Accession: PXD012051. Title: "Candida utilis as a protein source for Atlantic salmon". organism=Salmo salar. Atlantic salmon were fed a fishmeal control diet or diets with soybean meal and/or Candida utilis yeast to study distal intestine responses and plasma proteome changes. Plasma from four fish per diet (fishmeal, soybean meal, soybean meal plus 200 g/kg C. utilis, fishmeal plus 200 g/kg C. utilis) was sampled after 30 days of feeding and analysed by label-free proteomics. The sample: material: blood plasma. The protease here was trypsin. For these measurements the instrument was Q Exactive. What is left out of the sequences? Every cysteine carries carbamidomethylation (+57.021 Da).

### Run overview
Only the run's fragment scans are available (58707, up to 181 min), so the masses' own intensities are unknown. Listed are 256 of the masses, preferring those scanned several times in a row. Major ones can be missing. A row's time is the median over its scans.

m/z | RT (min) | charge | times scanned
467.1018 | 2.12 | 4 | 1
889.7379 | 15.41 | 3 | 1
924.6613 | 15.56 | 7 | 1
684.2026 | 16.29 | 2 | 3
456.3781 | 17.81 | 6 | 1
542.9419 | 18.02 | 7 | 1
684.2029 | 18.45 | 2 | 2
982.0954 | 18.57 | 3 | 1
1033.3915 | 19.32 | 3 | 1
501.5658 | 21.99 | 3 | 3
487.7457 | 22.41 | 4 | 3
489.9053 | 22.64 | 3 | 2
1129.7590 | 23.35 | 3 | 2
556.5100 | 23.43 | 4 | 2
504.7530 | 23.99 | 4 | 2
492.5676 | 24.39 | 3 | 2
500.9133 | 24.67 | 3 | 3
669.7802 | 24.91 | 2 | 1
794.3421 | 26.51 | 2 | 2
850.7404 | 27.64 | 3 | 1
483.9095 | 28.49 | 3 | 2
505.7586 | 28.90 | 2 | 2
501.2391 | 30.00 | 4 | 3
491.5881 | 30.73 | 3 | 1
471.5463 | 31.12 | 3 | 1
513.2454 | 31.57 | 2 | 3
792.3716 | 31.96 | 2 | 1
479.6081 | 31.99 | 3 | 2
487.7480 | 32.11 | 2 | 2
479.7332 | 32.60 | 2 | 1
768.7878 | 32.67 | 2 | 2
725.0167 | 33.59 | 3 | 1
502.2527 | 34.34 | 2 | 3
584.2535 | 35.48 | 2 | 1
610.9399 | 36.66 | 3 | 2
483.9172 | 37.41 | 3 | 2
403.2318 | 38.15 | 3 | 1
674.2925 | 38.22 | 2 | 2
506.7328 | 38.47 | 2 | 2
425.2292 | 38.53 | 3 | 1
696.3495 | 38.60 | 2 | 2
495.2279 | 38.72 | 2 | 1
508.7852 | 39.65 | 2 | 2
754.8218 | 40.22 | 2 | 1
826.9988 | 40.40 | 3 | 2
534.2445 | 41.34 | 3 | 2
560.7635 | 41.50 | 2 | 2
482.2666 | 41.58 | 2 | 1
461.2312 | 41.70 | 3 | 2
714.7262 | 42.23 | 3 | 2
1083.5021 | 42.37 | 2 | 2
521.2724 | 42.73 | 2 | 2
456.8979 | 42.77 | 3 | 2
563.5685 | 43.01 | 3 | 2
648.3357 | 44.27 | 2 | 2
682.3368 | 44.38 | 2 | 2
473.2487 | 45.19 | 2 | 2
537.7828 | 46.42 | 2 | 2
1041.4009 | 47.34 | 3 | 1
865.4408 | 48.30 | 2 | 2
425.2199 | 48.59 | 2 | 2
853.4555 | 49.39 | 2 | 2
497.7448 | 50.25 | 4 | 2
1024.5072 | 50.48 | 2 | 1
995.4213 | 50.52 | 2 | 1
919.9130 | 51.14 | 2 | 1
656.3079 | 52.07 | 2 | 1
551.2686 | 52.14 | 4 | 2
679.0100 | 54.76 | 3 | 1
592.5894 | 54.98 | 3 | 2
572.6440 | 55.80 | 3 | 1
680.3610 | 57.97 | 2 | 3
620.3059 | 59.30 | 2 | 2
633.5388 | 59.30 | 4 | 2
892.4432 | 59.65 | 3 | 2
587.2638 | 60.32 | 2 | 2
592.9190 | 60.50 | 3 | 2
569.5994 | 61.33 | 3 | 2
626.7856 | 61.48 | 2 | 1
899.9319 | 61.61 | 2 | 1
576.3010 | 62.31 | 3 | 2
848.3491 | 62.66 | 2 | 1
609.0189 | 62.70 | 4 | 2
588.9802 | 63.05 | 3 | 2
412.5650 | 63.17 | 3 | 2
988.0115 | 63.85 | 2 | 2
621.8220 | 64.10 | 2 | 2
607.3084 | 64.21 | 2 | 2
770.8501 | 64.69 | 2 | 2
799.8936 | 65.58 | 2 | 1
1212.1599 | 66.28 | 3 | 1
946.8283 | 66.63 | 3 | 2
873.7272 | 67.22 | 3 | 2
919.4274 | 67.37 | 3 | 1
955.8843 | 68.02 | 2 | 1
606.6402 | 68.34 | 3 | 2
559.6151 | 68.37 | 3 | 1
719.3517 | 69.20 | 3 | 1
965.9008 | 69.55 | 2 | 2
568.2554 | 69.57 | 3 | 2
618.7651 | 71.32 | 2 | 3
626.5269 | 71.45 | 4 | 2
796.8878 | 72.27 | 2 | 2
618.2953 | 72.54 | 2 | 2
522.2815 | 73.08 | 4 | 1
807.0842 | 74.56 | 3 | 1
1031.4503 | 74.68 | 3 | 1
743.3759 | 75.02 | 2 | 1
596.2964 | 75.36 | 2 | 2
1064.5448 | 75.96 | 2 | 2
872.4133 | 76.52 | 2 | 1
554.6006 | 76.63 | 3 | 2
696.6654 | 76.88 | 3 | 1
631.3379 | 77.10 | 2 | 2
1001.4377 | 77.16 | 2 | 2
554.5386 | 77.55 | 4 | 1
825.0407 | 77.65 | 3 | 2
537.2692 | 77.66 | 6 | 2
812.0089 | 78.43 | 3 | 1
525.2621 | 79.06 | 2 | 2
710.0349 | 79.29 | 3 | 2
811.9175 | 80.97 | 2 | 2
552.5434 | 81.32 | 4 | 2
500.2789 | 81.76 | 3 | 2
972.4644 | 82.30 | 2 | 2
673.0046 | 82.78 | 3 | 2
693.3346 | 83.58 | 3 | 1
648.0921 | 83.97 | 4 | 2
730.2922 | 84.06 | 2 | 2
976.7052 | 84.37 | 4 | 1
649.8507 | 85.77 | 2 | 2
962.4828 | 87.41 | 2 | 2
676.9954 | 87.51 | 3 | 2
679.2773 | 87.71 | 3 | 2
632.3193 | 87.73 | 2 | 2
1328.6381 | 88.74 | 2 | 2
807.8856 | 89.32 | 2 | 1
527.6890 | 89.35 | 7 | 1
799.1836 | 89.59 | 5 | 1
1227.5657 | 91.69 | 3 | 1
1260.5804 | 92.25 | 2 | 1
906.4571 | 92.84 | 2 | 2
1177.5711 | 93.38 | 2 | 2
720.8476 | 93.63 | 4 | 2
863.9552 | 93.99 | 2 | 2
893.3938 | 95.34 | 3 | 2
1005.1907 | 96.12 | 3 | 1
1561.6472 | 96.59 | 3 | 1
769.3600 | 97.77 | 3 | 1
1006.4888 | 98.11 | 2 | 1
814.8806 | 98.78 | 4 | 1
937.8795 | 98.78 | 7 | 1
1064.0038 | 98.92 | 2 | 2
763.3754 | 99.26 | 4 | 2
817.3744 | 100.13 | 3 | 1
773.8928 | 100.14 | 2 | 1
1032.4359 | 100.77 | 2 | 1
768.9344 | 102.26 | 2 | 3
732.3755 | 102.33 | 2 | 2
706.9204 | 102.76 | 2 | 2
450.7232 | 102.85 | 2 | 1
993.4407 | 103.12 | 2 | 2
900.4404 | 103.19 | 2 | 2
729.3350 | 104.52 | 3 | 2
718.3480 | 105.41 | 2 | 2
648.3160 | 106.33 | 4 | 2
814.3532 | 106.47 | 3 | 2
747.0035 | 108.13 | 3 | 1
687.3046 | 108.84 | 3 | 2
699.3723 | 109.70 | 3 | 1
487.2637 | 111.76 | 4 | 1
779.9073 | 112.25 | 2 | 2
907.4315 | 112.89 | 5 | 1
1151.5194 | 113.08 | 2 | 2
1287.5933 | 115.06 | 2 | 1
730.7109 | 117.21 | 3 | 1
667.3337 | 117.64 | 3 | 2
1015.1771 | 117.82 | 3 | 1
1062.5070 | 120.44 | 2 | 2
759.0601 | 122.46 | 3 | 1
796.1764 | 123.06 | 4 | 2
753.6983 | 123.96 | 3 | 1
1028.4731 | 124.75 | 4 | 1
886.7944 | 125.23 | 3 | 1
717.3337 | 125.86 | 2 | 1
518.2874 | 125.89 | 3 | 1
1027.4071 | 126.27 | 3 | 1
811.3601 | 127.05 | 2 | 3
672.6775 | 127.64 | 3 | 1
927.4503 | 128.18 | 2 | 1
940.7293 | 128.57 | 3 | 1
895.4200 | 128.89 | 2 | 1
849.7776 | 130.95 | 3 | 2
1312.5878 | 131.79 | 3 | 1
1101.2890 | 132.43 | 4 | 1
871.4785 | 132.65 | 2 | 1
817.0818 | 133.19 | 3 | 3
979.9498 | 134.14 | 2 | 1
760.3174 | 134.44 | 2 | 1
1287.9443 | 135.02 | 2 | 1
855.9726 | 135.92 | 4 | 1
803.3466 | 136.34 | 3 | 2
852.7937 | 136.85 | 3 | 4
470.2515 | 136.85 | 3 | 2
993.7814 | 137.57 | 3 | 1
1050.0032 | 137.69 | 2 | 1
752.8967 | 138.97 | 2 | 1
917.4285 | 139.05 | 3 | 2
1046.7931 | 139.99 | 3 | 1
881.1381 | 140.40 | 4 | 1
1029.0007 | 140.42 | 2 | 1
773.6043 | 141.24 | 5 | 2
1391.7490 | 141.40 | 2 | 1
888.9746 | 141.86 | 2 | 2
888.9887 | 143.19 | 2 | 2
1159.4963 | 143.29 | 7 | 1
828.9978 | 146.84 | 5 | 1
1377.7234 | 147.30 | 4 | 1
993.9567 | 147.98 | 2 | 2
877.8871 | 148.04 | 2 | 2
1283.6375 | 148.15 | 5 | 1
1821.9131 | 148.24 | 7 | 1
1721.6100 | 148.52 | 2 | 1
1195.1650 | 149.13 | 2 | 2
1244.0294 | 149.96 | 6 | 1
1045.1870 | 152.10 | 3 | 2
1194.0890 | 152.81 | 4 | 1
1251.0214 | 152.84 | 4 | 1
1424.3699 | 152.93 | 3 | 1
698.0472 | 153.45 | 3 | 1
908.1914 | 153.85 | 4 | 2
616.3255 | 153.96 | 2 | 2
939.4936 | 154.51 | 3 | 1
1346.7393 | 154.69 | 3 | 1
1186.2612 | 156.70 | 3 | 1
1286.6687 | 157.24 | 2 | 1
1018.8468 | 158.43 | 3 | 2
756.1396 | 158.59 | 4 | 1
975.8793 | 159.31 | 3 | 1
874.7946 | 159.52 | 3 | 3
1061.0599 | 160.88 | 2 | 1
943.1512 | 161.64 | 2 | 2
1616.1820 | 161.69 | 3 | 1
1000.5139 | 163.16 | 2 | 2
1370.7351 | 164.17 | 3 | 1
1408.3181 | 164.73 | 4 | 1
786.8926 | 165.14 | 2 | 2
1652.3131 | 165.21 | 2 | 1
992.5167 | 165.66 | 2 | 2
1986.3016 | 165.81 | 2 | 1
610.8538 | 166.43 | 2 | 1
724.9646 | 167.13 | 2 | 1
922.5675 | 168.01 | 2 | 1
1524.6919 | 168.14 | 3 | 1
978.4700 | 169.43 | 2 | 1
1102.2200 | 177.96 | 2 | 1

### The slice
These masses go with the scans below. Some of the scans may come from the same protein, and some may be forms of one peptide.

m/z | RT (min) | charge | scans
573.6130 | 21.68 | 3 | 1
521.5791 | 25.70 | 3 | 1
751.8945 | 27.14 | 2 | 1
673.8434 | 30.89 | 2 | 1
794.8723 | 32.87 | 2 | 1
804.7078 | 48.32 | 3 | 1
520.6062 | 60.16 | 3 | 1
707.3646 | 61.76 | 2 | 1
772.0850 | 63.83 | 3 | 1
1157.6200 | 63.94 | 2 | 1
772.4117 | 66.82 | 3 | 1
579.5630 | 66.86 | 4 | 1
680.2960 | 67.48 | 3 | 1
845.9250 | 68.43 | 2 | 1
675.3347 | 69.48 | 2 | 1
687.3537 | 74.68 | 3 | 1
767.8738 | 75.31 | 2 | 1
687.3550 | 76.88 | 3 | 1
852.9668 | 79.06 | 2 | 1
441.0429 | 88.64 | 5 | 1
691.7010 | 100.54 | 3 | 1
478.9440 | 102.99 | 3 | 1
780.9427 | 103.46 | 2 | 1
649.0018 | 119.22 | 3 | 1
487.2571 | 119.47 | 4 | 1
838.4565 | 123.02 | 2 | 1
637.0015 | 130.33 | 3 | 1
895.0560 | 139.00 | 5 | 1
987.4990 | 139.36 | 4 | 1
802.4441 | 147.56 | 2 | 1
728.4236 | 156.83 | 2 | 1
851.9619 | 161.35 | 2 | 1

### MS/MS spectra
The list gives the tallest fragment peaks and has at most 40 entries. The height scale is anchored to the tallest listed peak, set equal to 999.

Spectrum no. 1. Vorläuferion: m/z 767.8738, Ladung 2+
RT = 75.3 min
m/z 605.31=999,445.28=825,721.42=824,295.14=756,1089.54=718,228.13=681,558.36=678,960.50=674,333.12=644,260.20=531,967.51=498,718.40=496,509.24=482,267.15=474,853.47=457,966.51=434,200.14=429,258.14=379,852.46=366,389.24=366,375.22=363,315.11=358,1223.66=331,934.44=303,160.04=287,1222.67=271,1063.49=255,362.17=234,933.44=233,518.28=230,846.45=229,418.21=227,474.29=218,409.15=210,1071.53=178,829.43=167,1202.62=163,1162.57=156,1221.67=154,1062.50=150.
Possible sequences:
#1 MSNLENQISEIEK 0.99
From: Leucine-rich repeat-containing protein DDB_G0290503 isoform X1 (LOC106569441, A0ABM3CUI0)
Explained peaks:
389.24: y3 +IEK
518.28: y4 +E
605.31: y5 +S
718.40: y6 +I
846.45: y7 +Q
960.50: y8 +N
1089.54: y9 +E
1202.62: y10 +L
333.12: b3 +MSN
258.14: y2-H2O
829.43: y7-NH3
1071.53: y9-H2O
315.11: b3-H2O

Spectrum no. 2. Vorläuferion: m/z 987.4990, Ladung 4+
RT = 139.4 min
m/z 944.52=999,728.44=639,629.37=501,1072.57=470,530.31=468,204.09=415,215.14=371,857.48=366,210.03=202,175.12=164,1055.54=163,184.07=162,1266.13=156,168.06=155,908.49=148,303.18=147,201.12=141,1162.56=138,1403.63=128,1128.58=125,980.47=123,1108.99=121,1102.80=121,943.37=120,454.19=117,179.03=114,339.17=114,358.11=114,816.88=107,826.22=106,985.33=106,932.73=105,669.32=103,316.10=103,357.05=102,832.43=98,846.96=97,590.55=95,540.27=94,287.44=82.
Possible sequences:
#1 ELNDLTAEMEDKADDDSKLVLTITTLQSEVVNLQR 0.60
#2 something unlisted 0.40
From: Leucine-rich repeat-containing protein DDB_G0290503 isoform X1 (LOC106569441, A0ABM3CUI0), if the peptide is right
Explained peaks:
175.12: y1 +R
303.18: y2 +Q
530.31: y4 +NL
629.37: y5 +V
728.44: y6 +V
857.48: y7 +E
944.52: y8 +S
1072.57: y9 +Q
1055.54: y9-NH3
339.17: b3-H2O
454.19: b4-H2O
669.32: b6-NH3
215.14: a2

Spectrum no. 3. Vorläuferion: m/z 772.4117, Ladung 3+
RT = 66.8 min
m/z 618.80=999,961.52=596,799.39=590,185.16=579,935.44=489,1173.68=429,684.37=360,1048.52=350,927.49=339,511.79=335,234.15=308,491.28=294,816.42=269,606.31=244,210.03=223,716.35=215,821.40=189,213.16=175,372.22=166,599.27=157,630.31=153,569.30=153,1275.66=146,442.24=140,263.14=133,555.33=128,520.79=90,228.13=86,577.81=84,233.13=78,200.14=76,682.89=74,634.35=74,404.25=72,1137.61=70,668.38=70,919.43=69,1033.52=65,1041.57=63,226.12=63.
Possible sequences:
#1 VRGELEDKINLLNSQN(+0.98)SGISK 0.98
From: Leucine-rich repeat-containing protein DDB_G0290503 isoform X1 (LOC106569441, A0ABM3CUI0)
Explained peaks:
234.15: y2 +SK
404.25: y4 +GI
491.28: y5 +S
606.31: y6 +N(+0.98)
821.40: y8 +SQ
935.44: y9 +N
1048.52: y10 +L
1275.66: y12 +NL
442.24: b4
555.33: b5 +L
684.37: b6 +E
799.39: b7 +D
927.49: b8 +K
520.79: b9 2+ +I
577.81: b10 2+ +N
634.35: b11 2+ +L
511.79: b9-H2O 2+
569.30: b10-NH3 2+
200.14: int IN-CO
228.13: int IN

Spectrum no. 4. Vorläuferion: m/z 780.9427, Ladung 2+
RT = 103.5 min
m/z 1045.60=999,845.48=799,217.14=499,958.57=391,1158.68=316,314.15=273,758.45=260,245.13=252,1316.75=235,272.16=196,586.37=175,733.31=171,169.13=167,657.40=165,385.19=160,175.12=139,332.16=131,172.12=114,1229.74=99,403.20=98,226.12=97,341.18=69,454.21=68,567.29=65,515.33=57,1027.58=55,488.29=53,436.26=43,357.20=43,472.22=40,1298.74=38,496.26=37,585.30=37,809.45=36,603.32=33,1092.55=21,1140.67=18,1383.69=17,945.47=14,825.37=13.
Possible sequences:
#1 MLSALSLSTAAQIVR 0.99
From: Leucine-rich repeat-containing protein DDB_G0290503 isoform X1 (LOC106569441, A0ABM3CUI0)
Explained peaks:
175.12: y1 +R
515.33: y4 +QIV
586.37: y5 +A
657.40: y6 +A
758.45: y7 +T
845.48: y8 +S
958.57: y9 +L
1045.60: y10 +S
1158.68: y11 +L
1316.75: y13 +SA
245.13: b2 +ML
332.16: b3 +S
403.20: b4 +A
603.32: b6 +LS
1027.58: y10-H2O
1140.67: y11-H2O
1298.74: y13-H2O
314.15: b3-H2O
385.19: b4-H2O
585.30: b6-H2O
217.14: a2
272.16: int LSA

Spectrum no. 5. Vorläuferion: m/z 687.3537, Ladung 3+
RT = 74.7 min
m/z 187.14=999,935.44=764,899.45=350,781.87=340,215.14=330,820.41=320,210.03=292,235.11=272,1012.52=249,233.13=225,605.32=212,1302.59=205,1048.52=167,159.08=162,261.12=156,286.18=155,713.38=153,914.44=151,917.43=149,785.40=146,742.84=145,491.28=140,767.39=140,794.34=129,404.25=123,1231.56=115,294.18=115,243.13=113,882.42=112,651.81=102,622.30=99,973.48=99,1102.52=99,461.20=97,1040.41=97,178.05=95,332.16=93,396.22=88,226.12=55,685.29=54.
Compared with scan 3, this peptide measures about 255.17 Da lighter. Shared peaks include scan 3's y4, y5, y9 and y10.
Possible sequences:
#1 GELEDKINLLN(+0.98)SQNSGISK 0.90
From: Leucine-rich repeat-containing protein DDB_G0290503 isoform X1 (LOC106569441, A0ABM3CUI0)
Explained peaks:
404.25: y4
491.28: y5 +S
605.32: y6 +N
820.41: y8 +SQ
935.44: y9 +N(+0.98)
1048.52: y10 +L
785.40: b7
899.45: b8 +N
1012.52: b9 +L
917.43: y9-H2O
767.39: b7-H2O
882.42: b8-NH3
159.08: a2

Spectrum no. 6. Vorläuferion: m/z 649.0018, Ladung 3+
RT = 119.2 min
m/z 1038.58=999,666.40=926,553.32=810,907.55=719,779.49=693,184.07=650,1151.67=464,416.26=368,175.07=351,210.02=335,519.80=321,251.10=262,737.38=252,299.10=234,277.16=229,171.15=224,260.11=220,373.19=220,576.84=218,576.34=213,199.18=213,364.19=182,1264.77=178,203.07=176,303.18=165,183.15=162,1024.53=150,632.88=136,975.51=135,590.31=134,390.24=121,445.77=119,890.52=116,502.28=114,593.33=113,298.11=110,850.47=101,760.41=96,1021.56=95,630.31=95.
Possible sequences:
#1 DSNNSYLIMQILHLQR 0.99
From: Leucine-rich repeat-containing protein DDB_G0290503 isoform X1 (LOC106569441, A0ABM3CUI0)
Explained peaks:
303.18: y2 +QR
416.26: y3 +L
553.32: y4 +H
666.40: y5 +L
779.49: y6 +I
390.24: y6 2+
907.55: y7 +Q
1038.58: y8 +M
519.80: y8 2+
1151.67: y9 +I
576.34: y9 2+
632.88: y10 2+ +L
203.07: b2 +DS
890.52: y7-NH3
445.77: y7-NH3 2+
1021.56: y8-NH3
299.10: b3-H2O
175.07: a2
251.10: int SY
260.11: int MQ
277.16: int YL
364.19: int SYL
373.19: int IMQ
576.84: y9 2+ isotope

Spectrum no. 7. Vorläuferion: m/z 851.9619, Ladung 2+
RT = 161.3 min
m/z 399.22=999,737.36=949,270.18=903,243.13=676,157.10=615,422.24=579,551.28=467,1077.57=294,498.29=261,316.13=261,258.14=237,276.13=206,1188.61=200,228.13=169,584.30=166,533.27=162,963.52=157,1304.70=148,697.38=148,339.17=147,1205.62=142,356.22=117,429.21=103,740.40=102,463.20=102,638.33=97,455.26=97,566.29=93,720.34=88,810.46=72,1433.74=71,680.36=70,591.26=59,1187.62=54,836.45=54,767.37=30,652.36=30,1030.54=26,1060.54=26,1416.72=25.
Possible sequences:
#1 (+43.01)-IIEVQNLIWEFQK 0.90
From: Leucine-rich repeat-containing protein DDB_G0290503 isoform X1 (LOC106569441, A0ABM3CUI0)
Explained peaks:
422.24: y3 +FQK
551.28: y4 +E
737.36: y5 +W
963.52: y7 +LI
1077.57: y8 +N
1205.62: y9 +Q
1304.70: y10 +V
1433.74: y11 +E
157.10: b1 +(+43.01)-I
270.18: b2 +I
399.22: b3 +E
498.29: b4 +V
740.40: b6 +QN
258.14: y2-NH3
533.27: y4-H2O
720.34: y5-NH3
1060.54: y8-NH3
1187.62: y9-H2O
1416.72: y11-NH3
836.45: b7-NH3
228.13: int VQ
243.13: int IE
276.13: int FQ
316.13: int WE
429.21: int IWE
455.26: int VQNL
463.20: int WEF
591.26: int WEFQ

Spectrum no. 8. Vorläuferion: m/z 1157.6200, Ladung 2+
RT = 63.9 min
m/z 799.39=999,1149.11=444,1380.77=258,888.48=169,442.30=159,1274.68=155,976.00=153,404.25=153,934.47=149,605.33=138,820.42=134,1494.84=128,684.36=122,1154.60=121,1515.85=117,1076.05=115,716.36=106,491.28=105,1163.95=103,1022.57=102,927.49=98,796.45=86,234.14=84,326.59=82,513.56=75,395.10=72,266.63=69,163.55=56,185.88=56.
Compared with scan 3, the neutral mass is about 0.99 Da lighter. The peaks in common include scan 3's b6, b7, b8, y2, y4 and y5. Moved by the same mass: scan 3's y6 to 605.33, y8 to 820.42, y9 to 934.47, y12 to 1274.68.
Possible sequences:
#1 VRGELEDKINLLNSQNSGISK 0.99
From: Leucine-rich repeat-containing protein DDB_G0290503 isoform X1 (LOC106569441, A0ABM3CUI0)
Explained peaks:
234.14: y2 +SK
404.25: y4 +GI
491.28: y5 +S
605.33: y6 +N
820.42: y8 +SQ
934.47: y9 +N
1274.68: y12 +NLL
1515.85: y14 +KI
684.36: b6
799.39: b7 +D
927.49: b8 +K
1154.60: b10 +IN
1380.77: b12 +LL
1494.84: b13 +N
716.36: y7-NH3
1022.57: b9-H2O
976.00: b18-NH3 2+
1076.05: b20-NH3 2+
1149.11: precursor-NH3 2+

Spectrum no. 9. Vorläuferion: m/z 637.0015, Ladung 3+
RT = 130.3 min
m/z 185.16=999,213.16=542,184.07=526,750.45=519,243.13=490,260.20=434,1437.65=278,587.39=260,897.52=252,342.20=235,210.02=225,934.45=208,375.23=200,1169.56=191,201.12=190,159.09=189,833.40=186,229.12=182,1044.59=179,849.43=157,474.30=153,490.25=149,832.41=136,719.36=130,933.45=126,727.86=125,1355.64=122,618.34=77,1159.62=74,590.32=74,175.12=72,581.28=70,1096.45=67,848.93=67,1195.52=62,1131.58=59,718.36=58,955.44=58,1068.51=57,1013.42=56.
Possible sequences: no peptide assigned

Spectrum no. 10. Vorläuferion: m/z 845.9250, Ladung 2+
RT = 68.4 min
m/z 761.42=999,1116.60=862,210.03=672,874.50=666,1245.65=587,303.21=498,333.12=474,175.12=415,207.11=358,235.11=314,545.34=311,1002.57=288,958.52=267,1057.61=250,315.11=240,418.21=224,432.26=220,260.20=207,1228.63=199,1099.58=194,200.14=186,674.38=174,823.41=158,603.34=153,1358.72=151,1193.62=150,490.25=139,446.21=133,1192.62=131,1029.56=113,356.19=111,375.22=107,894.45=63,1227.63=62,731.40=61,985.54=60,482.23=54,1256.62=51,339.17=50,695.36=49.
Against scan 1, this peptide measures about 156.10 Da heavier. The peaks in common include scan 1's b3. Shifted by that mass: scan 1's y3 to 545.34 (y4 here), y4 to 674.38 (y5 here), y5 to 761.42 (y6 here), y6 to 874.50 (y7 here), y7 to 1002.57 (y8 here).
Possible sequences:
#1 MSNLENQISEIEKR 0.99
From: Leucine-rich repeat-containing protein DDB_G0290503 isoform X1 (LOC106569441, A0ABM3CUI0)
Explained peaks:
175.12: y1 +R
303.21: y2 +K
432.26: y3 +E
545.34: y4 +I
674.38: y5 +E
761.42: y6 +S
874.50: y7 +I
1002.57: y8 +Q
1116.60: y9 +N
1245.65: y10 +E
1358.72: y11 +L
333.12: b3 +MSN
446.21: b4 +L
985.54: y8-NH3
1099.58: y9-NH3
1227.63: y10-H2O
1228.63: y10-NH3
315.11: b3-H2O
418.21: a4
356.19: int NQI

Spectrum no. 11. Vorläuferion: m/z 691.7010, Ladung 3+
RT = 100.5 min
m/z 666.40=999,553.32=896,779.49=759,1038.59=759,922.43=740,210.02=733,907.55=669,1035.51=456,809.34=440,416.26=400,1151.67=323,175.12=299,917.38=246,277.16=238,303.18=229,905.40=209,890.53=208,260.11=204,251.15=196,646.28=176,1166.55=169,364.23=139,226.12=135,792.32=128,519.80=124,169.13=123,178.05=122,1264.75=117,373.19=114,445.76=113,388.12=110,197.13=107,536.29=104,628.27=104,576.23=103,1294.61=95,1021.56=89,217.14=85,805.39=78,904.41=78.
Relative to scan 6, the neutral mass is about 128.10 Da heavier. Recurring here: scan 6's y3, y4, y5, y6, y7, y8, y8 2+ and y9.
Possible sequences:
#1 KDSNNSYLIMQILHLQR 0.99
From: Leucine-rich repeat-containing protein DDB_G0290503 isoform X1 (LOC106569441, A0ABM3CUI0)
Explained peaks:
175.12: y1 +R
303.18: y2 +Q
416.26: y3 +L
553.32: y4 +H
277.16: y4 2+
666.40: y5 +L
779.49: y6 +I
907.55: y7 +Q
1038.59: y8 +M
519.80: y8 2+
1151.67: y9 +I
1264.75: y10 +L
809.34: b7
922.43: b8 +L
1035.51: b9 +I
1166.55: b10 +M
1294.61: b11 +Q
536.29: y4-NH3
890.53: y7-NH3
445.76: y7-NH3 2+
1021.56: y8-NH3
226.12: b2-H2O
628.27: b6-H2O
792.32: b7-NH3
904.41: b8-H2O
905.40: b8-NH3
251.15: int LH
260.11: int MQ
364.23: int ILH
373.19: int IMQ

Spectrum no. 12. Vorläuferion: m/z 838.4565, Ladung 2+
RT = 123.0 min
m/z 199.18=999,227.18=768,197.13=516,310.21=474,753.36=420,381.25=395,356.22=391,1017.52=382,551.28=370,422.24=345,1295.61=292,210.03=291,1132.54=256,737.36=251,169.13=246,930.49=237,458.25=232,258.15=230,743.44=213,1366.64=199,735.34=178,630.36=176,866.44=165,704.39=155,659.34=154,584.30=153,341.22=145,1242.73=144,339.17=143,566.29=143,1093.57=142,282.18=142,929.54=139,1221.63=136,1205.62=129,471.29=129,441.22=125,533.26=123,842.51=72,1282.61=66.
Possible sequences:
#1 IIEVQNLIW(+15.99)EFQK 0.75
#2 something unlisted 0.25
From: Leucine-rich repeat-containing protein DDB_G0290503 isoform X1 (LOC106569441, A0ABM3CUI0), if the peptide is right
Explained peaks:
422.24: y3 +FQK
551.28: y4 +E
753.36: y5 +W(+15.99)
866.44: y6 +I
1093.57: y8 +NL
1221.63: y9 +Q
227.18: b2 +II
356.22: b3 +E
258.15: y2-NH3
533.26: y4-H2O
735.34: y5-H2O
199.18: a2
341.22: int NLI

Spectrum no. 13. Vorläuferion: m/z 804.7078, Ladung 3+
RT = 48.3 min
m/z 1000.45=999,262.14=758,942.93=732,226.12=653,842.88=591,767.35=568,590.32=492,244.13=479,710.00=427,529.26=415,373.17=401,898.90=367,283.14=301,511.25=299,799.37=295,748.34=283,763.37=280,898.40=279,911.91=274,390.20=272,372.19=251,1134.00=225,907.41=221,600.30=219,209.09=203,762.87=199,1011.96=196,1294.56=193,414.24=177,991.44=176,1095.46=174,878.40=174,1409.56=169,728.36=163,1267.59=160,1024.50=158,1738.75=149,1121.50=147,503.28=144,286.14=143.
Possible sequences:
#1 LGDKDAQCSGLQDRYDSLQDK 0.99
From: Leucine-rich repeat-containing protein DDB_G0290503 isoform X1 (LOC106569441, A0ABM3CUI0)
Explained peaks:
262.14: y2 +DK
390.20: y3 +Q
503.28: y4 +L
590.32: y5 +S
1024.50: y8 +RYD
1267.59: y10 +QD
762.87: y13 2+ +SGL
842.88: y14 2+ +C
1121.50: y19 2+
286.14: b3 +LGD
414.24: b4 +K
529.26: b5 +D
600.30: b6 +A
728.36: b7 +Q
911.91: b16 2+
1011.96: b18 2+ +SL
244.13: y2-H2O
372.19: y3-H2O
373.17: y3-NH3
898.40: y15-NH3 2+
991.44: y17-NH3 2+
511.25: b5-H2O
763.37: y13 2+ isotope
898.90: y15-NH3 2+ isotope

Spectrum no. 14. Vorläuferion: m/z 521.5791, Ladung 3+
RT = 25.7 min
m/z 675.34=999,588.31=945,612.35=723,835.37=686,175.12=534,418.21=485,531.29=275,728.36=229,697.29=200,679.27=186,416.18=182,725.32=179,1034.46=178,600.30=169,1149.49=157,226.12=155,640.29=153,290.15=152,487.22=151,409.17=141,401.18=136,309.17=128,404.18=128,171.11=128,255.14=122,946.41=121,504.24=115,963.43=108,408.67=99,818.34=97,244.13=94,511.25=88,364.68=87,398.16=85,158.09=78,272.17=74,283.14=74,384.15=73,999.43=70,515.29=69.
Against scan 13, this peptide measures about 849.39 Da lighter. Recurring here: scan 13's b6 and b7. Moved by the same mass: scan 13's y10 to 418.21 (y3 here).
Possible sequences:
#1 LGDKDAQCSGLQDR 0.99
From: Leucine-rich repeat-containing protein DDB_G0290503 isoform X1 (LOC106569441, A0ABM3CUI0)
Explained peaks:
175.12: y1 +R
290.15: y2 +D
418.21: y3 +Q
531.29: y4 +L
588.31: y5 +G
675.34: y6 +S
835.37: y7 +C
963.43: y8 +Q
1034.46: y9 +A
1149.49: y10 +D
725.32: y13 2+ +GDK
171.11: b2 +LG
600.30: b6
728.36: b7 +Q
364.68: b7 2+
158.09: y1-NH3
401.18: y3-NH3
818.34: y7-NH3
946.41: y8-NH3
511.25: b5-H2O
244.13: int DK
416.18: int GDKD

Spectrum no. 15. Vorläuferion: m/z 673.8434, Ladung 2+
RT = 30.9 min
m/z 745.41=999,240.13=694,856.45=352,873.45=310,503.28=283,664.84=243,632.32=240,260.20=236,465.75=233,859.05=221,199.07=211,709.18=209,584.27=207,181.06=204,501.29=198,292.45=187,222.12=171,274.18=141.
Possible sequences:
#1 ESEKQLEENIK 0.99
From: Leucine-rich repeat-containing protein DDB_G0290503 isoform X1 (LOC106569441, A0ABM3CUI0)
Explained peaks:
260.20: y2 +IK
503.28: y4 +EN
632.32: y5 +E
745.41: y6 +L
501.29: y8 2+ +KQ
856.45: y7-NH3
199.07: b2-H2O
584.27: b5-H2O
664.84: precursor-H2O 2+

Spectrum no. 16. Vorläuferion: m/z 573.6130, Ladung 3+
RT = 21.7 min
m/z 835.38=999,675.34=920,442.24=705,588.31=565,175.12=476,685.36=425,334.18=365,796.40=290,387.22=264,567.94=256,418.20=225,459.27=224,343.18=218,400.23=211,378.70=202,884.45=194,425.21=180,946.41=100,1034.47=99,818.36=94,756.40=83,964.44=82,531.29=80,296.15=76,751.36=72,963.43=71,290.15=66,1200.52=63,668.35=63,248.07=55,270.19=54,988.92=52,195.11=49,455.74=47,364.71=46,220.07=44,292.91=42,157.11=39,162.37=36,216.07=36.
Compared with scan 14, the neutral mass is about 156.10 Da heavier. Shared peaks include scan 14's y2, y3, y4, y5, y6, y7, y8 and y9. Shifted by that mass: that scan's b6 to 756.40 (b7 here), b7 to 884.45 (b8 here).
Possible sequences:
#1 RLGDKDAQCSGLQDR 0.99
From: Leucine-rich repeat-containing protein DDB_G0290503 isoform X1 (LOC106569441, A0ABM3CUI0)
Explained peaks:
175.12: y1 +R
290.15: y2 +D
418.20: y3 +Q
531.29: y4 +L
588.31: y5 +G
675.34: y6 +S
835.38: y7 +C
963.43: y8 +Q
1034.47: y9 +A
270.19: b2 +RL
442.24: b4 +GD
685.36: b6 +KD
343.18: b6 2+
756.40: b7 +A
378.70: b7 2+
884.45: b8 +Q
157.11: y1-H2O
946.41: y8-NH3
425.21: b4-NH3
334.18: b6-H2O 2+
567.94: precursor-NH3 3+
220.07: int CS-CO
248.07: int CS

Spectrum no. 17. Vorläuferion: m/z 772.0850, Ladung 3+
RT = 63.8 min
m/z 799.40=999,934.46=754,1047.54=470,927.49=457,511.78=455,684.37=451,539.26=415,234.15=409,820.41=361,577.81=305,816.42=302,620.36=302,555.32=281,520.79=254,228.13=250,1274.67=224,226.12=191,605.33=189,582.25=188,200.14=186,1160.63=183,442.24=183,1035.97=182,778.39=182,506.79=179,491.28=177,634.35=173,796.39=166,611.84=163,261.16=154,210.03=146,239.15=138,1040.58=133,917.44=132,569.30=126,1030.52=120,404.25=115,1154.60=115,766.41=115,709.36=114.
The same neutral mass as scan 8, in a different charge state and at about the same time. Shared peaks include that scan's b8, y2, y4, y5, y6, y8, y9 and y12.
Possible sequences:
#1 VRGELEDKINLLNSQNSGISK 0.99
From: Leucine-rich repeat-containing protein DDB_G0290503 isoform X1 (LOC106569441, A0ABM3CUI0)
Explained peaks:
234.15: y2 +SK
404.25: y4 +GI
491.28: y5 +S
605.33: y6 +N
820.41: y8 +SQ
934.46: y9 +N
1047.54: y10 +L
1160.63: y11 +L
1274.67: y12 +N
442.24: b4
555.32: b5 +L
684.37: b6 +E
799.40: b7 +D
927.49: b8 +K
1040.58: b9 +I
520.79: b9 2+
577.81: b10 2+ +N
634.35: b11 2+ +L
917.44: y9-NH3
1030.52: y10-NH3
239.15: b2-NH3
511.78: b9-H2O 2+
569.30: b10-NH3 2+
766.41: precursor-NH3 3+
200.14: int IN-CO
228.13: int IN

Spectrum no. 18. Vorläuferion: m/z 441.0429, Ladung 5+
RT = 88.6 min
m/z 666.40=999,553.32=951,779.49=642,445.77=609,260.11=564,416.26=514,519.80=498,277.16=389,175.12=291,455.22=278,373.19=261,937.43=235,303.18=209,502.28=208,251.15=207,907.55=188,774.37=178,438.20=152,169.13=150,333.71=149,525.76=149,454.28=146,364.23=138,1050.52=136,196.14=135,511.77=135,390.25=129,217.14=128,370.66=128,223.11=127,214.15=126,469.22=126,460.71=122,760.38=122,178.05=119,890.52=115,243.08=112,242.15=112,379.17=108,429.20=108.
Relative to scan 11, this peptide measures about 128.10 Da heavier. Recurring here: scan 11's y2, y3, y4, y4 2+, y5, y6, y7 and y8 2+. Shifted by that mass: that scan's b7 to 937.43 (b8 here), b8 to 1050.52 (b9 here).
Possible sequences:
#1 KKDSNNSYLIMQILHLQR 0.99
From: Leucine-rich repeat-containing protein DDB_G0290503 isoform X1 (LOC106569441, A0ABM3CUI0)
Explained peaks:
175.12: y1 +R
303.18: y2 +Q
416.26: y3 +L
553.32: y4 +H
277.16: y4 2+
666.40: y5 +L
333.71: y5 2+
779.49: y6 +I
390.25: y6 2+
907.55: y7 +Q
454.28: y7 2+
519.80: y8 2+ +M
774.37: b7
937.43: b8 +Y
469.22: b8 2+
1050.52: b9 +L
525.76: b9 2+
890.52: y7-NH3
445.77: y7-NH3 2+
460.71: b8-NH3 2+
214.15: int QI-CO
242.15: int QI
251.15: int LH
260.11: int MQ
364.23: int ILH
373.19: int IMQ

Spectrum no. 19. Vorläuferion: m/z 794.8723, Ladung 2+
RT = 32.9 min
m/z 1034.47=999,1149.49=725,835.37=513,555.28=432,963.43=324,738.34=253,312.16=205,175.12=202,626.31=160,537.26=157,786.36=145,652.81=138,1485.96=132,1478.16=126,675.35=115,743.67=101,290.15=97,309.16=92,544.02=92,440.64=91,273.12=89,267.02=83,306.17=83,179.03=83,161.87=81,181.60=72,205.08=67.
Relative to scan 14, this peptide measures about 26.01 Da heavier. Shared peaks include scan 14's y1, y2, y6, y7, y8, y9 and y10. Shifted by that mass: scan 14's b6 to 626.31.
Possible sequences:
#1 (+26.02)-LGDKDAQCSGLQDR 0.90
From: Leucine-rich repeat-containing protein DDB_G0290503 isoform X1 (LOC106569441, A0ABM3CUI0)
Explained peaks:
175.12: y1 +R
290.15: y2 +D
675.35: y6
835.37: y7 +C
963.43: y8 +Q
1034.47: y9 +A
1149.49: y10 +D
312.16: b3 +(+26.02)-LGD
555.28: b5 +KD
626.31: b6 +A
273.12: y2-NH3
537.26: b5-H2O
786.36: precursor-NH3 2+

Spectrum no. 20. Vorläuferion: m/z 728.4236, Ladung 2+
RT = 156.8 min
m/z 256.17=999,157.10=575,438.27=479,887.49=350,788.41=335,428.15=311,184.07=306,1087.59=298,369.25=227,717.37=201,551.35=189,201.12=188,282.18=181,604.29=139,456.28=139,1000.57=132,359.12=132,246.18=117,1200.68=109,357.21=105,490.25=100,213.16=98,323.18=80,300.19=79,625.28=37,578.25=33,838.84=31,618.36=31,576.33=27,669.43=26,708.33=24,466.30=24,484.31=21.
Possible sequences:
#1 (+43.01)-LVLSIVALNDEVK 0.90
From: Leucine-rich repeat-containing protein DDB_G0290503 isoform X1 (LOC106569441, A0ABM3CUI0)
Explained peaks:
246.18: y2 +VK
490.25: y4 +DE
604.29: y5 +N
717.37: y6 +L
788.41: y7 +A
887.49: y8 +V
1000.57: y9 +I
1087.59: y10 +S
1200.68: y11 +L
157.10: b1 +(+43.01)-L
256.17: b2 +V
369.25: b3 +L
456.28: b4 +S
357.21: y3-H2O
438.27: b4-H2O
551.35: b5-H2O
201.12: int LS
213.16: int VL
282.18: int VLS-H2O
300.19: int VLS
359.12: int NDE

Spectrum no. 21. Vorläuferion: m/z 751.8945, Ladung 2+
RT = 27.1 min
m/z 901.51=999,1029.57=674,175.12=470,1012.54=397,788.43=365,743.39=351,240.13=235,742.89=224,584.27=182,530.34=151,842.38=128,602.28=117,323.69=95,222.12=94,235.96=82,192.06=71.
Possible sequences:
#1 ESEKQLEENIKR 0.90
From: Leucine-rich repeat-containing protein DDB_G0290503 isoform X1 (LOC106569441, A0ABM3CUI0)
Explained peaks:
175.12: y1 +R
530.34: y4 +NIK
788.43: y6 +EE
901.51: y7 +L
1029.57: y8 +Q
602.28: b5
1012.54: y8-NH3
584.27: b5-H2O
742.89: precursor-H2O 2+
743.39: precursor-NH3 2+

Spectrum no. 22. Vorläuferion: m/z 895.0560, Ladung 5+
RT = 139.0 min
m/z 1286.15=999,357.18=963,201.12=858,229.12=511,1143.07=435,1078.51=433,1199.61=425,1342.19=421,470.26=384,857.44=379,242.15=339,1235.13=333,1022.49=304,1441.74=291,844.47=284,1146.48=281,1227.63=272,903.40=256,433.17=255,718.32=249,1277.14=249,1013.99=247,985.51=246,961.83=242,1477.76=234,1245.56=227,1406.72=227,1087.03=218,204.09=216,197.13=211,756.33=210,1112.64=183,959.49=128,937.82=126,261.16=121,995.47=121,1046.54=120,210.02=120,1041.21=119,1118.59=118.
Possible sequences:
#1 DLQIQTTQQMQTTAAQITALLQQVQDKEDEIDRVQAENK picked at isotope +1 0.85
#2 something unlisted 0.15
From: Leucine-rich repeat-containing protein DDB_G0290503 isoform X1 (LOC106569441, A0ABM3CUI0)
Explained peaks:
261.16: y2 +NK
844.47: y7
959.49: y8 +D
1022.49: y17 2+
1143.07: y19 2+ +LQ
1199.61: y20 2+ +L
1235.13: y21 2+ +A
857.44: y22 3+ +T
1342.19: y23 2+ +I
937.82: y24 3+ +Q
1441.74: y25 2+ +A
229.12: b2 +DL
357.18: b3 +Q
470.26: b4 +I
1013.99: y17-NH3 2+
1277.14: y22-NH3 2+
201.12: a2
242.15: int LQ

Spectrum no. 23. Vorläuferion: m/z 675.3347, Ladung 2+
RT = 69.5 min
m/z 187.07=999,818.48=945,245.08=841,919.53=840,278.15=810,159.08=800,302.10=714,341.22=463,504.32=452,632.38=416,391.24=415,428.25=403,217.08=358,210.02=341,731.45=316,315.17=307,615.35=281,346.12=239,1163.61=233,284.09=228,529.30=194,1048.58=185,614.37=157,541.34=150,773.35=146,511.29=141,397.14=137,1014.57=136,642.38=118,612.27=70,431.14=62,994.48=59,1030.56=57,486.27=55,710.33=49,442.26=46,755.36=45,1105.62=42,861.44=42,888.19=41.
Possible sequences:
#1 GEDETSVQLIMK 0.99
From: Leucine-rich repeat-containing protein DDB_G0290503 isoform X1 (LOC106569441, A0ABM3CUI0)
Explained peaks:
278.15: y2 +MK
391.24: y3 +I
504.32: y4 +L
632.38: y5 +Q
731.45: y6 +V
818.48: y7 +S
919.53: y8 +T
1048.58: y9 +E
1163.61: y10 +D
187.07: b2 +GE
302.10: b3 +D
431.14: b4 +E
615.35: y5-NH3
1030.56: y9-H2O
284.09: b3-H2O
159.08: a2
217.08: int ED-CO
245.08: int ED
315.17: int SVQ
341.22: int VQL
346.12: int DET
428.25: int SVQL
486.27: int QLIM

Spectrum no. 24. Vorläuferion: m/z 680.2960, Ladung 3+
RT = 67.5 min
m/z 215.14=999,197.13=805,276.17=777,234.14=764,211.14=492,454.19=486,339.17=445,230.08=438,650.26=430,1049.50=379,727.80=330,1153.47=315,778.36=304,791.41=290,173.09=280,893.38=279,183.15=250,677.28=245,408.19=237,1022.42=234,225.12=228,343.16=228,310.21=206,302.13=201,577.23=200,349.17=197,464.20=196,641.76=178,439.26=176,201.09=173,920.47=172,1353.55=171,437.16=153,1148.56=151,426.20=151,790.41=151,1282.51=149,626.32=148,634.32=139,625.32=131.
Possible sequences:
#1 ELNDLTAEMEDKADDDSK 0.99
From: Leucine-rich repeat-containing protein DDB_G0290503 isoform X1 (LOC106569441, A0ABM3CUI0)
Explained peaks:
234.14: y2 +SK
349.17: y3 +D
464.20: y4 +D
650.26: y6 +AD
778.36: y7 +K
893.38: y8 +D
1022.42: y9 +E
1153.47: y10 +M
577.23: y10 2+
1282.51: y11 +E
641.76: y11 2+
1353.55: y12 +A
677.28: y12 2+
727.80: y13 2+ +T
225.12: b2-H2O
339.17: b3-H2O
454.19: b4-H2O
215.14: a2
173.09: int TA
201.09: int AE
230.08: int ND
302.13: int TAE
343.16: int LND

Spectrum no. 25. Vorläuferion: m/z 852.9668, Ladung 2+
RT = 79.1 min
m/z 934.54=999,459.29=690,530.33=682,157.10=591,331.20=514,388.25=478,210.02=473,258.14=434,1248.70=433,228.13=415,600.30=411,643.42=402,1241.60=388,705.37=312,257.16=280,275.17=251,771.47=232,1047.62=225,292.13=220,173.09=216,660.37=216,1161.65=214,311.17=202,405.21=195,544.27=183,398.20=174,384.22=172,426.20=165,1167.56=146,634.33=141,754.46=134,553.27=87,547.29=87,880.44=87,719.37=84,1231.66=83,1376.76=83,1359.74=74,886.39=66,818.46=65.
Possible sequences:
#1 GVATQSNIYQIAALQK 0.99
From: Leucine-rich repeat-containing protein DDB_G0290503 isoform X1 (LOC106569441, A0ABM3CUI0)
Explained peaks:
275.17: y2 +QK
388.25: y3 +L
459.29: y4 +A
530.33: y5 +A
643.42: y6 +I
771.47: y7 +Q
934.54: y8 +Y
1047.62: y9 +I
1161.65: y10 +N
1248.70: y11 +S
1376.76: y12 +Q
157.10: b2 +GV
228.13: b3 +A
544.27: b6 +TQS
257.16: y2-H2O
258.14: y2-NH3
1231.66: y11-NH3
1359.74: y12-NH3
311.17: b4-H2O
173.09: int AT
292.13: int YQ
384.22: int QIAA
405.21: int IYQ

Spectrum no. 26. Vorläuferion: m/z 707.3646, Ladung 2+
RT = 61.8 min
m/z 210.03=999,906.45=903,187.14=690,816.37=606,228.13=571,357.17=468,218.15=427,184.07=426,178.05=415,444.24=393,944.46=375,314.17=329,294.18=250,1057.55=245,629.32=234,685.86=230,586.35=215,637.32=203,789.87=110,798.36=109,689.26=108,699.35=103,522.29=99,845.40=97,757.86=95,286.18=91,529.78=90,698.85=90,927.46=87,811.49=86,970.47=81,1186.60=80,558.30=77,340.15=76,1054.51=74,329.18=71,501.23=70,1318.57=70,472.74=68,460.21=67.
Possible sequences:
#1 (+43.01)-IAELKEENPEAK 0.90
From: Leucine-rich repeat-containing protein DDB_G0290503 isoform X1 (LOC106569441, A0ABM3CUI0)
Explained peaks:
218.15: y2 +AK
444.24: y4 +PE
816.37: y7 +EEN
944.46: y8 +K
472.74: y8 2+
1057.55: y9 +L
1186.60: y10 +E
629.32: y11 2+ +A
228.13: b2 +(+43.01)-IA
357.17: b3 +E
798.36: y7-H2O
329.18: a3
698.85: precursor-NH3 2+
314.17: int AEL
699.35: precursor-NH3 2+ isotope

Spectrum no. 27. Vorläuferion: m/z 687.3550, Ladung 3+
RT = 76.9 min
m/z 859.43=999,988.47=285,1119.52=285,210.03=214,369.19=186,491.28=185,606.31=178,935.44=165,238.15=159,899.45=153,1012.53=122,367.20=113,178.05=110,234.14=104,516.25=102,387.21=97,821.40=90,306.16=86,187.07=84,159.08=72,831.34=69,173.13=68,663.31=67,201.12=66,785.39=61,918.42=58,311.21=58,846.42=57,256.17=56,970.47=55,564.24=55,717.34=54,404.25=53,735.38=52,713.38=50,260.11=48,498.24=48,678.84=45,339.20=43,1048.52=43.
The same precursor as scan 5, but 2 min later. A modification may sit on another residue here, which would move the fragments between the two sites. Shared peaks include that scan's b7, b8, b9, y4, y5, y9 and y10.
Possible sequences:
#1 GELEDKINLLNSQN(+0.98)SGISK 0.98
From: Leucine-rich repeat-containing protein DDB_G0290503 isoform X1 (LOC106569441, A0ABM3CUI0)
Explained peaks:
234.14: y2 +SK
404.25: y4 +GI
491.28: y5 +S
606.31: y6 +N(+0.98)
821.40: y8 +SQ
935.44: y9 +N
1048.52: y10 +L
187.07: b2 +GE
785.39: b7
899.45: b8 +N
1012.53: b9 +L
717.34: y7-NH3
918.42: y9-NH3
516.25: y10-NH3 2+
159.08: a2

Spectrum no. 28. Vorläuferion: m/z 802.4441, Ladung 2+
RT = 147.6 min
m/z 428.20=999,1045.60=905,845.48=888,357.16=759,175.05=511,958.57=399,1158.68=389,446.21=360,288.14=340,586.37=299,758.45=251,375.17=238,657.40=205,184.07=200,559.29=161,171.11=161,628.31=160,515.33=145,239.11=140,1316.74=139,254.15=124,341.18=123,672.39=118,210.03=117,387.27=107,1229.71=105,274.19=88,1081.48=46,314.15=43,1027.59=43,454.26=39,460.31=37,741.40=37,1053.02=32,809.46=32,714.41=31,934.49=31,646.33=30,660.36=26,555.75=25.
Against scan 4, the neutral mass is about 43.00 Da heavier. Recurring here: scan 4's y4, y5, y6, y7, y8, y9, y10 and y11. Moved by the same mass: that scan's b2 to 288.14, b3 to 375.17, b4 to 446.21, b6 to 646.33.
Possible sequences:
#1 (+43.01)-MLSALSLSTAAQIVR 0.90
From: Leucine-rich repeat-containing protein DDB_G0290503 isoform X1 (LOC106569441, A0ABM3CUI0)
Explained peaks:
274.19: y2 +VR
387.27: y3 +I
515.33: y4 +Q
586.37: y5 +A
657.40: y6 +A
758.45: y7 +T
845.48: y8 +S
958.57: y9 +L
1045.60: y10 +S
1158.68: y11 +L
175.05: b1 +(+43.01)-M
288.14: b2 +L
375.17: b3 +S
446.21: b4 +A
559.29: b5 +L
646.33: b6 +S
1027.59: y10-H2O
357.16: b3-H2O
428.20: b4-H2O
628.31: b6-H2O
741.40: b7-H2O

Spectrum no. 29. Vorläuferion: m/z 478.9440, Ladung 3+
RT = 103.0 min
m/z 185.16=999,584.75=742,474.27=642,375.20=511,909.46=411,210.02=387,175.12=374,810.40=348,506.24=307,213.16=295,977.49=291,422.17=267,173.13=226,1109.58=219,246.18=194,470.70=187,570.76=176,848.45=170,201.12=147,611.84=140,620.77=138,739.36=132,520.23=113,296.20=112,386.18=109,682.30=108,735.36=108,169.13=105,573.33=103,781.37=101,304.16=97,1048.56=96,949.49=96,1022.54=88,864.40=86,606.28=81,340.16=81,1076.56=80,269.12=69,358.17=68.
Possible sequences:
#1 LVLSIVALNDEVK with a sodium ion in place of a proton (+21.982 Da) (unlocalised) 0.90
From: Leucine-rich repeat-containing protein DDB_G0290503 isoform X1 (LOC106569441, A0ABM3CUI0)
Explained peaks:
246.18: y2 +VK
739.36: y6
810.40: y7 +A
909.46: y8 +V
1022.54: y9 +I
1109.58: y10 +S
611.84: y11 2+ +L
213.16: b2 +LV
185.16: a2

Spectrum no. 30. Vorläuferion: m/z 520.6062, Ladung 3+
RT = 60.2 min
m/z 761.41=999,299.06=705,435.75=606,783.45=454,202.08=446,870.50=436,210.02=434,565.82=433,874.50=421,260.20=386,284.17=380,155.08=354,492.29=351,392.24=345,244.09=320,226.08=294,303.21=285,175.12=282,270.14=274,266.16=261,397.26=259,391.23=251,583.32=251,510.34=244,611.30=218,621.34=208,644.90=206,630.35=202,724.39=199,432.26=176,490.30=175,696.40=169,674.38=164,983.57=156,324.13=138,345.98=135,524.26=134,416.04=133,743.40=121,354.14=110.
Compared with scan 10, the neutral mass is about 131.04 Da lighter. Shared peaks include scan 10's y1, y2, y3, y5, y6 and y7. Shifted by that mass: scan 10's b3 to 202.08 (b2 here).
Possible sequences:
#1 SNLENQISEIEKR 0.99
From: Leucine-rich repeat-containing protein DDB_G0290503 isoform X1 (LOC106569441, A0ABM3CUI0)
Explained peaks:
175.12: y1 +R
303.21: y2 +K
432.26: y3 +E
674.38: y5 +EI
761.41: y6 +S
874.50: y7 +I
202.08: b2 +SN
743.40: y6-H2O

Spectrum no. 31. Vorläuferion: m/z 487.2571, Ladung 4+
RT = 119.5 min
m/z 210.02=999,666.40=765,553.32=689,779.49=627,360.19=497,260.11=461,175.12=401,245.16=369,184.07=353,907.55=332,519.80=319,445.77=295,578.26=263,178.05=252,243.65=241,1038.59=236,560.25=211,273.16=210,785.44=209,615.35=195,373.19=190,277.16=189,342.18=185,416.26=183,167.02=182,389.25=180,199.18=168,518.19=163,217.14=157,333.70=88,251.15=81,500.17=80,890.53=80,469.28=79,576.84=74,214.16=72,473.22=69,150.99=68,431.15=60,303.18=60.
Possible sequences:
#1 DSNNSYLIMQILHLQR picked at isotope +1 0.99
From: Leucine-rich repeat-containing protein DDB_G0290503 isoform X1 (LOC106569441, A0ABM3CUI0)
Explained peaks:
175.12: y1 +R
303.18: y2 +Q
416.26: y3 +L
553.32: y4 +H
277.16: y4 2+
666.40: y5 +L
333.70: y5 2+
779.49: y6 +I
907.55: y7 +Q
1038.59: y8 +M
519.80: y8 2+
431.15: b4
518.19: b5 +S
890.53: y7-NH3
445.77: y7-NH3 2+
500.17: b5-H2O
251.15: int LH
260.11: int MQ
373.19: int IMQ

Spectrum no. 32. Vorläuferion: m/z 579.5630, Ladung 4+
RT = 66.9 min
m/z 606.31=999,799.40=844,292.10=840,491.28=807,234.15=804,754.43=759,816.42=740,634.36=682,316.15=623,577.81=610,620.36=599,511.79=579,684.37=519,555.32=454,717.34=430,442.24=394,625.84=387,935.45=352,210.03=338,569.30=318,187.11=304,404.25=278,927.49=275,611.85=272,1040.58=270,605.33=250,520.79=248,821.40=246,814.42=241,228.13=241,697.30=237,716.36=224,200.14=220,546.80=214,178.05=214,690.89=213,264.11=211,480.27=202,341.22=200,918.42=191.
The same neutral mass as scan 3, at another charge and at about the same time. The peaks in common include that scan's b10 2+, b11 2+, y2, y4, y5, y6, y8 and y9.
Possible sequences:
#1 VRGELEDKINLLNSQN(+0.98)SGISK 0.95
From: Leucine-rich repeat-containing protein DDB_G0290503 isoform X1 (LOC106569441, A0ABM3CUI0)
Explained peaks:
234.15: y2 +SK
404.25: y4 +GI
491.28: y5 +S
606.31: y6 +N(+0.98)
821.40: y8 +SQ
935.45: y9 +N
442.24: b4
555.32: b5 +L
684.37: b6 +E
799.40: b7 +D
927.49: b8 +K
1040.58: b9 +I
520.79: b9 2+
577.81: b10 2+ +N
634.36: b11 2+ +L
690.89: b12 2+ +L
716.36: y7-H2O
717.34: y7-NH3
918.42: y9-NH3
511.79: b9-H2O 2+
569.30: b10-NH3 2+
625.84: b11-NH3 2+
200.14: int IN-CO
228.13: int IN
341.22: int INL

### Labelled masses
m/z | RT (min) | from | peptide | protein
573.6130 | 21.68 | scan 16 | RLGDKDAQCSGLQDR | Leucine-rich repeat-containing protein DDB_G0290503 isoform X1 (A0ABM3CUI0)
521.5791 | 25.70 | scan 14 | LGDKDAQCSGLQDR | Leucine-rich repeat-containing protein DDB_G0290503 isoform X1 (A0ABM3CUI0)
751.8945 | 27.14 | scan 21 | ESEKQLEENIKR | Leucine-rich repeat-containing protein DDB_G0290503 isoform X1 (A0ABM3CUI0)
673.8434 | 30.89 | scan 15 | ESEKQLEENIK | Leucine-rich repeat-containing protein DDB_G0290503 isoform X1 (A0ABM3CUI0)
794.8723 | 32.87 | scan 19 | (+26.02)-LGDKDAQCSGLQDR | Leucine-rich repeat-containing protein DDB_G0290503 isoform X1 (A0ABM3CUI0)
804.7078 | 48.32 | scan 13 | LGDKDAQCSGLQDRYDSLQDK | Leucine-rich repeat-containing protein DDB_G0290503 isoform X1 (A0ABM3CUI0)
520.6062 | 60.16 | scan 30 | SNLENQISEIEKR | Leucine-rich repeat-containing protein DDB_G0290503 isoform X1 (A0ABM3CUI0)
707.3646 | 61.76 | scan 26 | (+43.01)-IAELKEENPEAK | Leucine-rich repeat-containing protein DDB_G0290503 isoform X1 (A0ABM3CUI0)
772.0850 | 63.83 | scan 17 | VRGELEDKINLLNSQNSGISK | Leucine-rich repeat-containing protein DDB_G0290503 isoform X1 (A0ABM3CUI0)
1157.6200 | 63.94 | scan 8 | VRGELEDKINLLNSQNSGISK | Leucine-rich repeat-containing protein DDB_G0290503 isoform X1 (A0ABM3CUI0)
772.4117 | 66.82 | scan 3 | VRGELEDKINLLNSQN(+0.98)SGISK | Leucine-rich repeat-containing protein DDB_G0290503 isoform X1 (A0ABM3CUI0)
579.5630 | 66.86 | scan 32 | VRGELEDKINLLNSQN(+0.98)SGISK | Leucine-rich repeat-containing protein DDB_G0290503 isoform X1 (A0ABM3CUI0)
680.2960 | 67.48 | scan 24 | ELNDLTAEMEDKADDDSK | Leucine-rich repeat-containing protein DDB_G0290503 isoform X1 (A0ABM3CUI0)
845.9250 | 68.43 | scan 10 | MSNLENQISEIEKR | Leucine-rich repeat-containing protein DDB_G0290503 isoform X1 (A0ABM3CUI0)
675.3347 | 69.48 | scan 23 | GEDETSVQLIMK | Leucine-rich repeat-containing protein DDB_G0290503 isoform X1 (A0ABM3CUI0)
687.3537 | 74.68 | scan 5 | GELEDKINLLN(+0.98)SQNSGISK | Leucine-rich repeat-containing protein DDB_G0290503 isoform X1 (A0ABM3CUI0)
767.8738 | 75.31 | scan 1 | MSNLENQISEIEK | Leucine-rich repeat-containing protein DDB_G0290503 isoform X1 (A0ABM3CUI0)
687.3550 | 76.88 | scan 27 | GELEDKINLLNSQN(+0.98)SGISK | Leucine-rich repeat-containing protein DDB_G0290503 isoform X1 (A0ABM3CUI0)
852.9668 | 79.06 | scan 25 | GVATQSNIYQIAALQK | Leucine-rich repeat-containing protein DDB_G0290503 isoform X1 (A0ABM3CUI0)
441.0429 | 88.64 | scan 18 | KKDSNNSYLIMQILHLQR | Leucine-rich repeat-containing protein DDB_G0290503 isoform X1 (A0ABM3CUI0)
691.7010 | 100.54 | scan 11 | KDSNNSYLIMQILHLQR | Leucine-rich repeat-containing protein DDB_G0290503 isoform X1 (A0ABM3CUI0)
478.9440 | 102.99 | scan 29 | LVLSIVALNDEVK plus a sodium ion in place of a proton (+21.982 Da), site not determined | Leucine-rich repeat-containing protein DDB_G0290503 isoform X1 (A0ABM3CUI0)
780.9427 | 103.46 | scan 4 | MLSALSLSTAAQIVR | Leucine-rich repeat-containing protein DDB_G0290503 isoform X1 (A0ABM3CUI0)
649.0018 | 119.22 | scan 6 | DSNNSYLIMQILHLQR | Leucine-rich repeat-containing protein DDB_G0290503 isoform X1 (A0ABM3CUI0)
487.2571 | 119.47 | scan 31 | DSNNSYLIMQILHLQR picked at isotope +1 | Leucine-rich repeat-containing protein DDB_G0290503 isoform X1 (A0ABM3CUI0)
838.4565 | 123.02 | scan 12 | IIEVQNLIW(+15.99)EFQK (uncertain) | Leucine-rich repeat-containing protein DDB_G0290503 isoform X1 (A0ABM3CUI0), if the peptide is right
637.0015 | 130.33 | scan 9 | unassigned | -
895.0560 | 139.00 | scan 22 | DLQIQTTQQMQTTAAQITALLQQVQDKEDEIDRVQAENK picked at isotope +1 | Leucine-rich repeat-containing protein DDB_G0290503 isoform X1 (A0ABM3CUI0)
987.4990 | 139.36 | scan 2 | ELNDLTAEMEDKADDDSKLVLTITTLQSEVVNLQR (uncertain) | Leucine-rich repeat-containing protein DDB_G0290503 isoform X1 (A0ABM3CUI0), if the peptide is right
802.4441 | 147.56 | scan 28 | (+43.01)-MLSALSLSTAAQIVR | Leucine-rich repeat-containing protein DDB_G0290503 isoform X1 (A0ABM3CUI0)
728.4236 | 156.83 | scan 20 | (+43.01)-LVLSIVALNDEVK | Leucine-rich repeat-containing protein DDB_G0290503 isoform X1 (A0ABM3CUI0)
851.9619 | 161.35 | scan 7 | (+43.01)-IIEVQNLIWEFQK | Leucine-rich repeat-containing protein DDB_G0290503 isoform X1 (A0ABM3CUI0)

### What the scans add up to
- Scans 1, 3, 4, 5, 6, 7, 8, 10, 11, 13, 14, 15, 16, 17, 18, 19, 20, 21, 22, 23, 24, 25, 26, 27, 28, 29, 30, 31 and 32: 21 peptides of Leucine-rich repeat-containing protein DDB_G0290503 isoform X1 (LOC106569441, A0ABM3CUI0). These scans cover residues 383-394, 404-442, 465-498, 547-593, 611-625, 650-675, 685-696, 699-716 and 763-784 of its 2322 residues. Scans 2 and 12 may belong here too.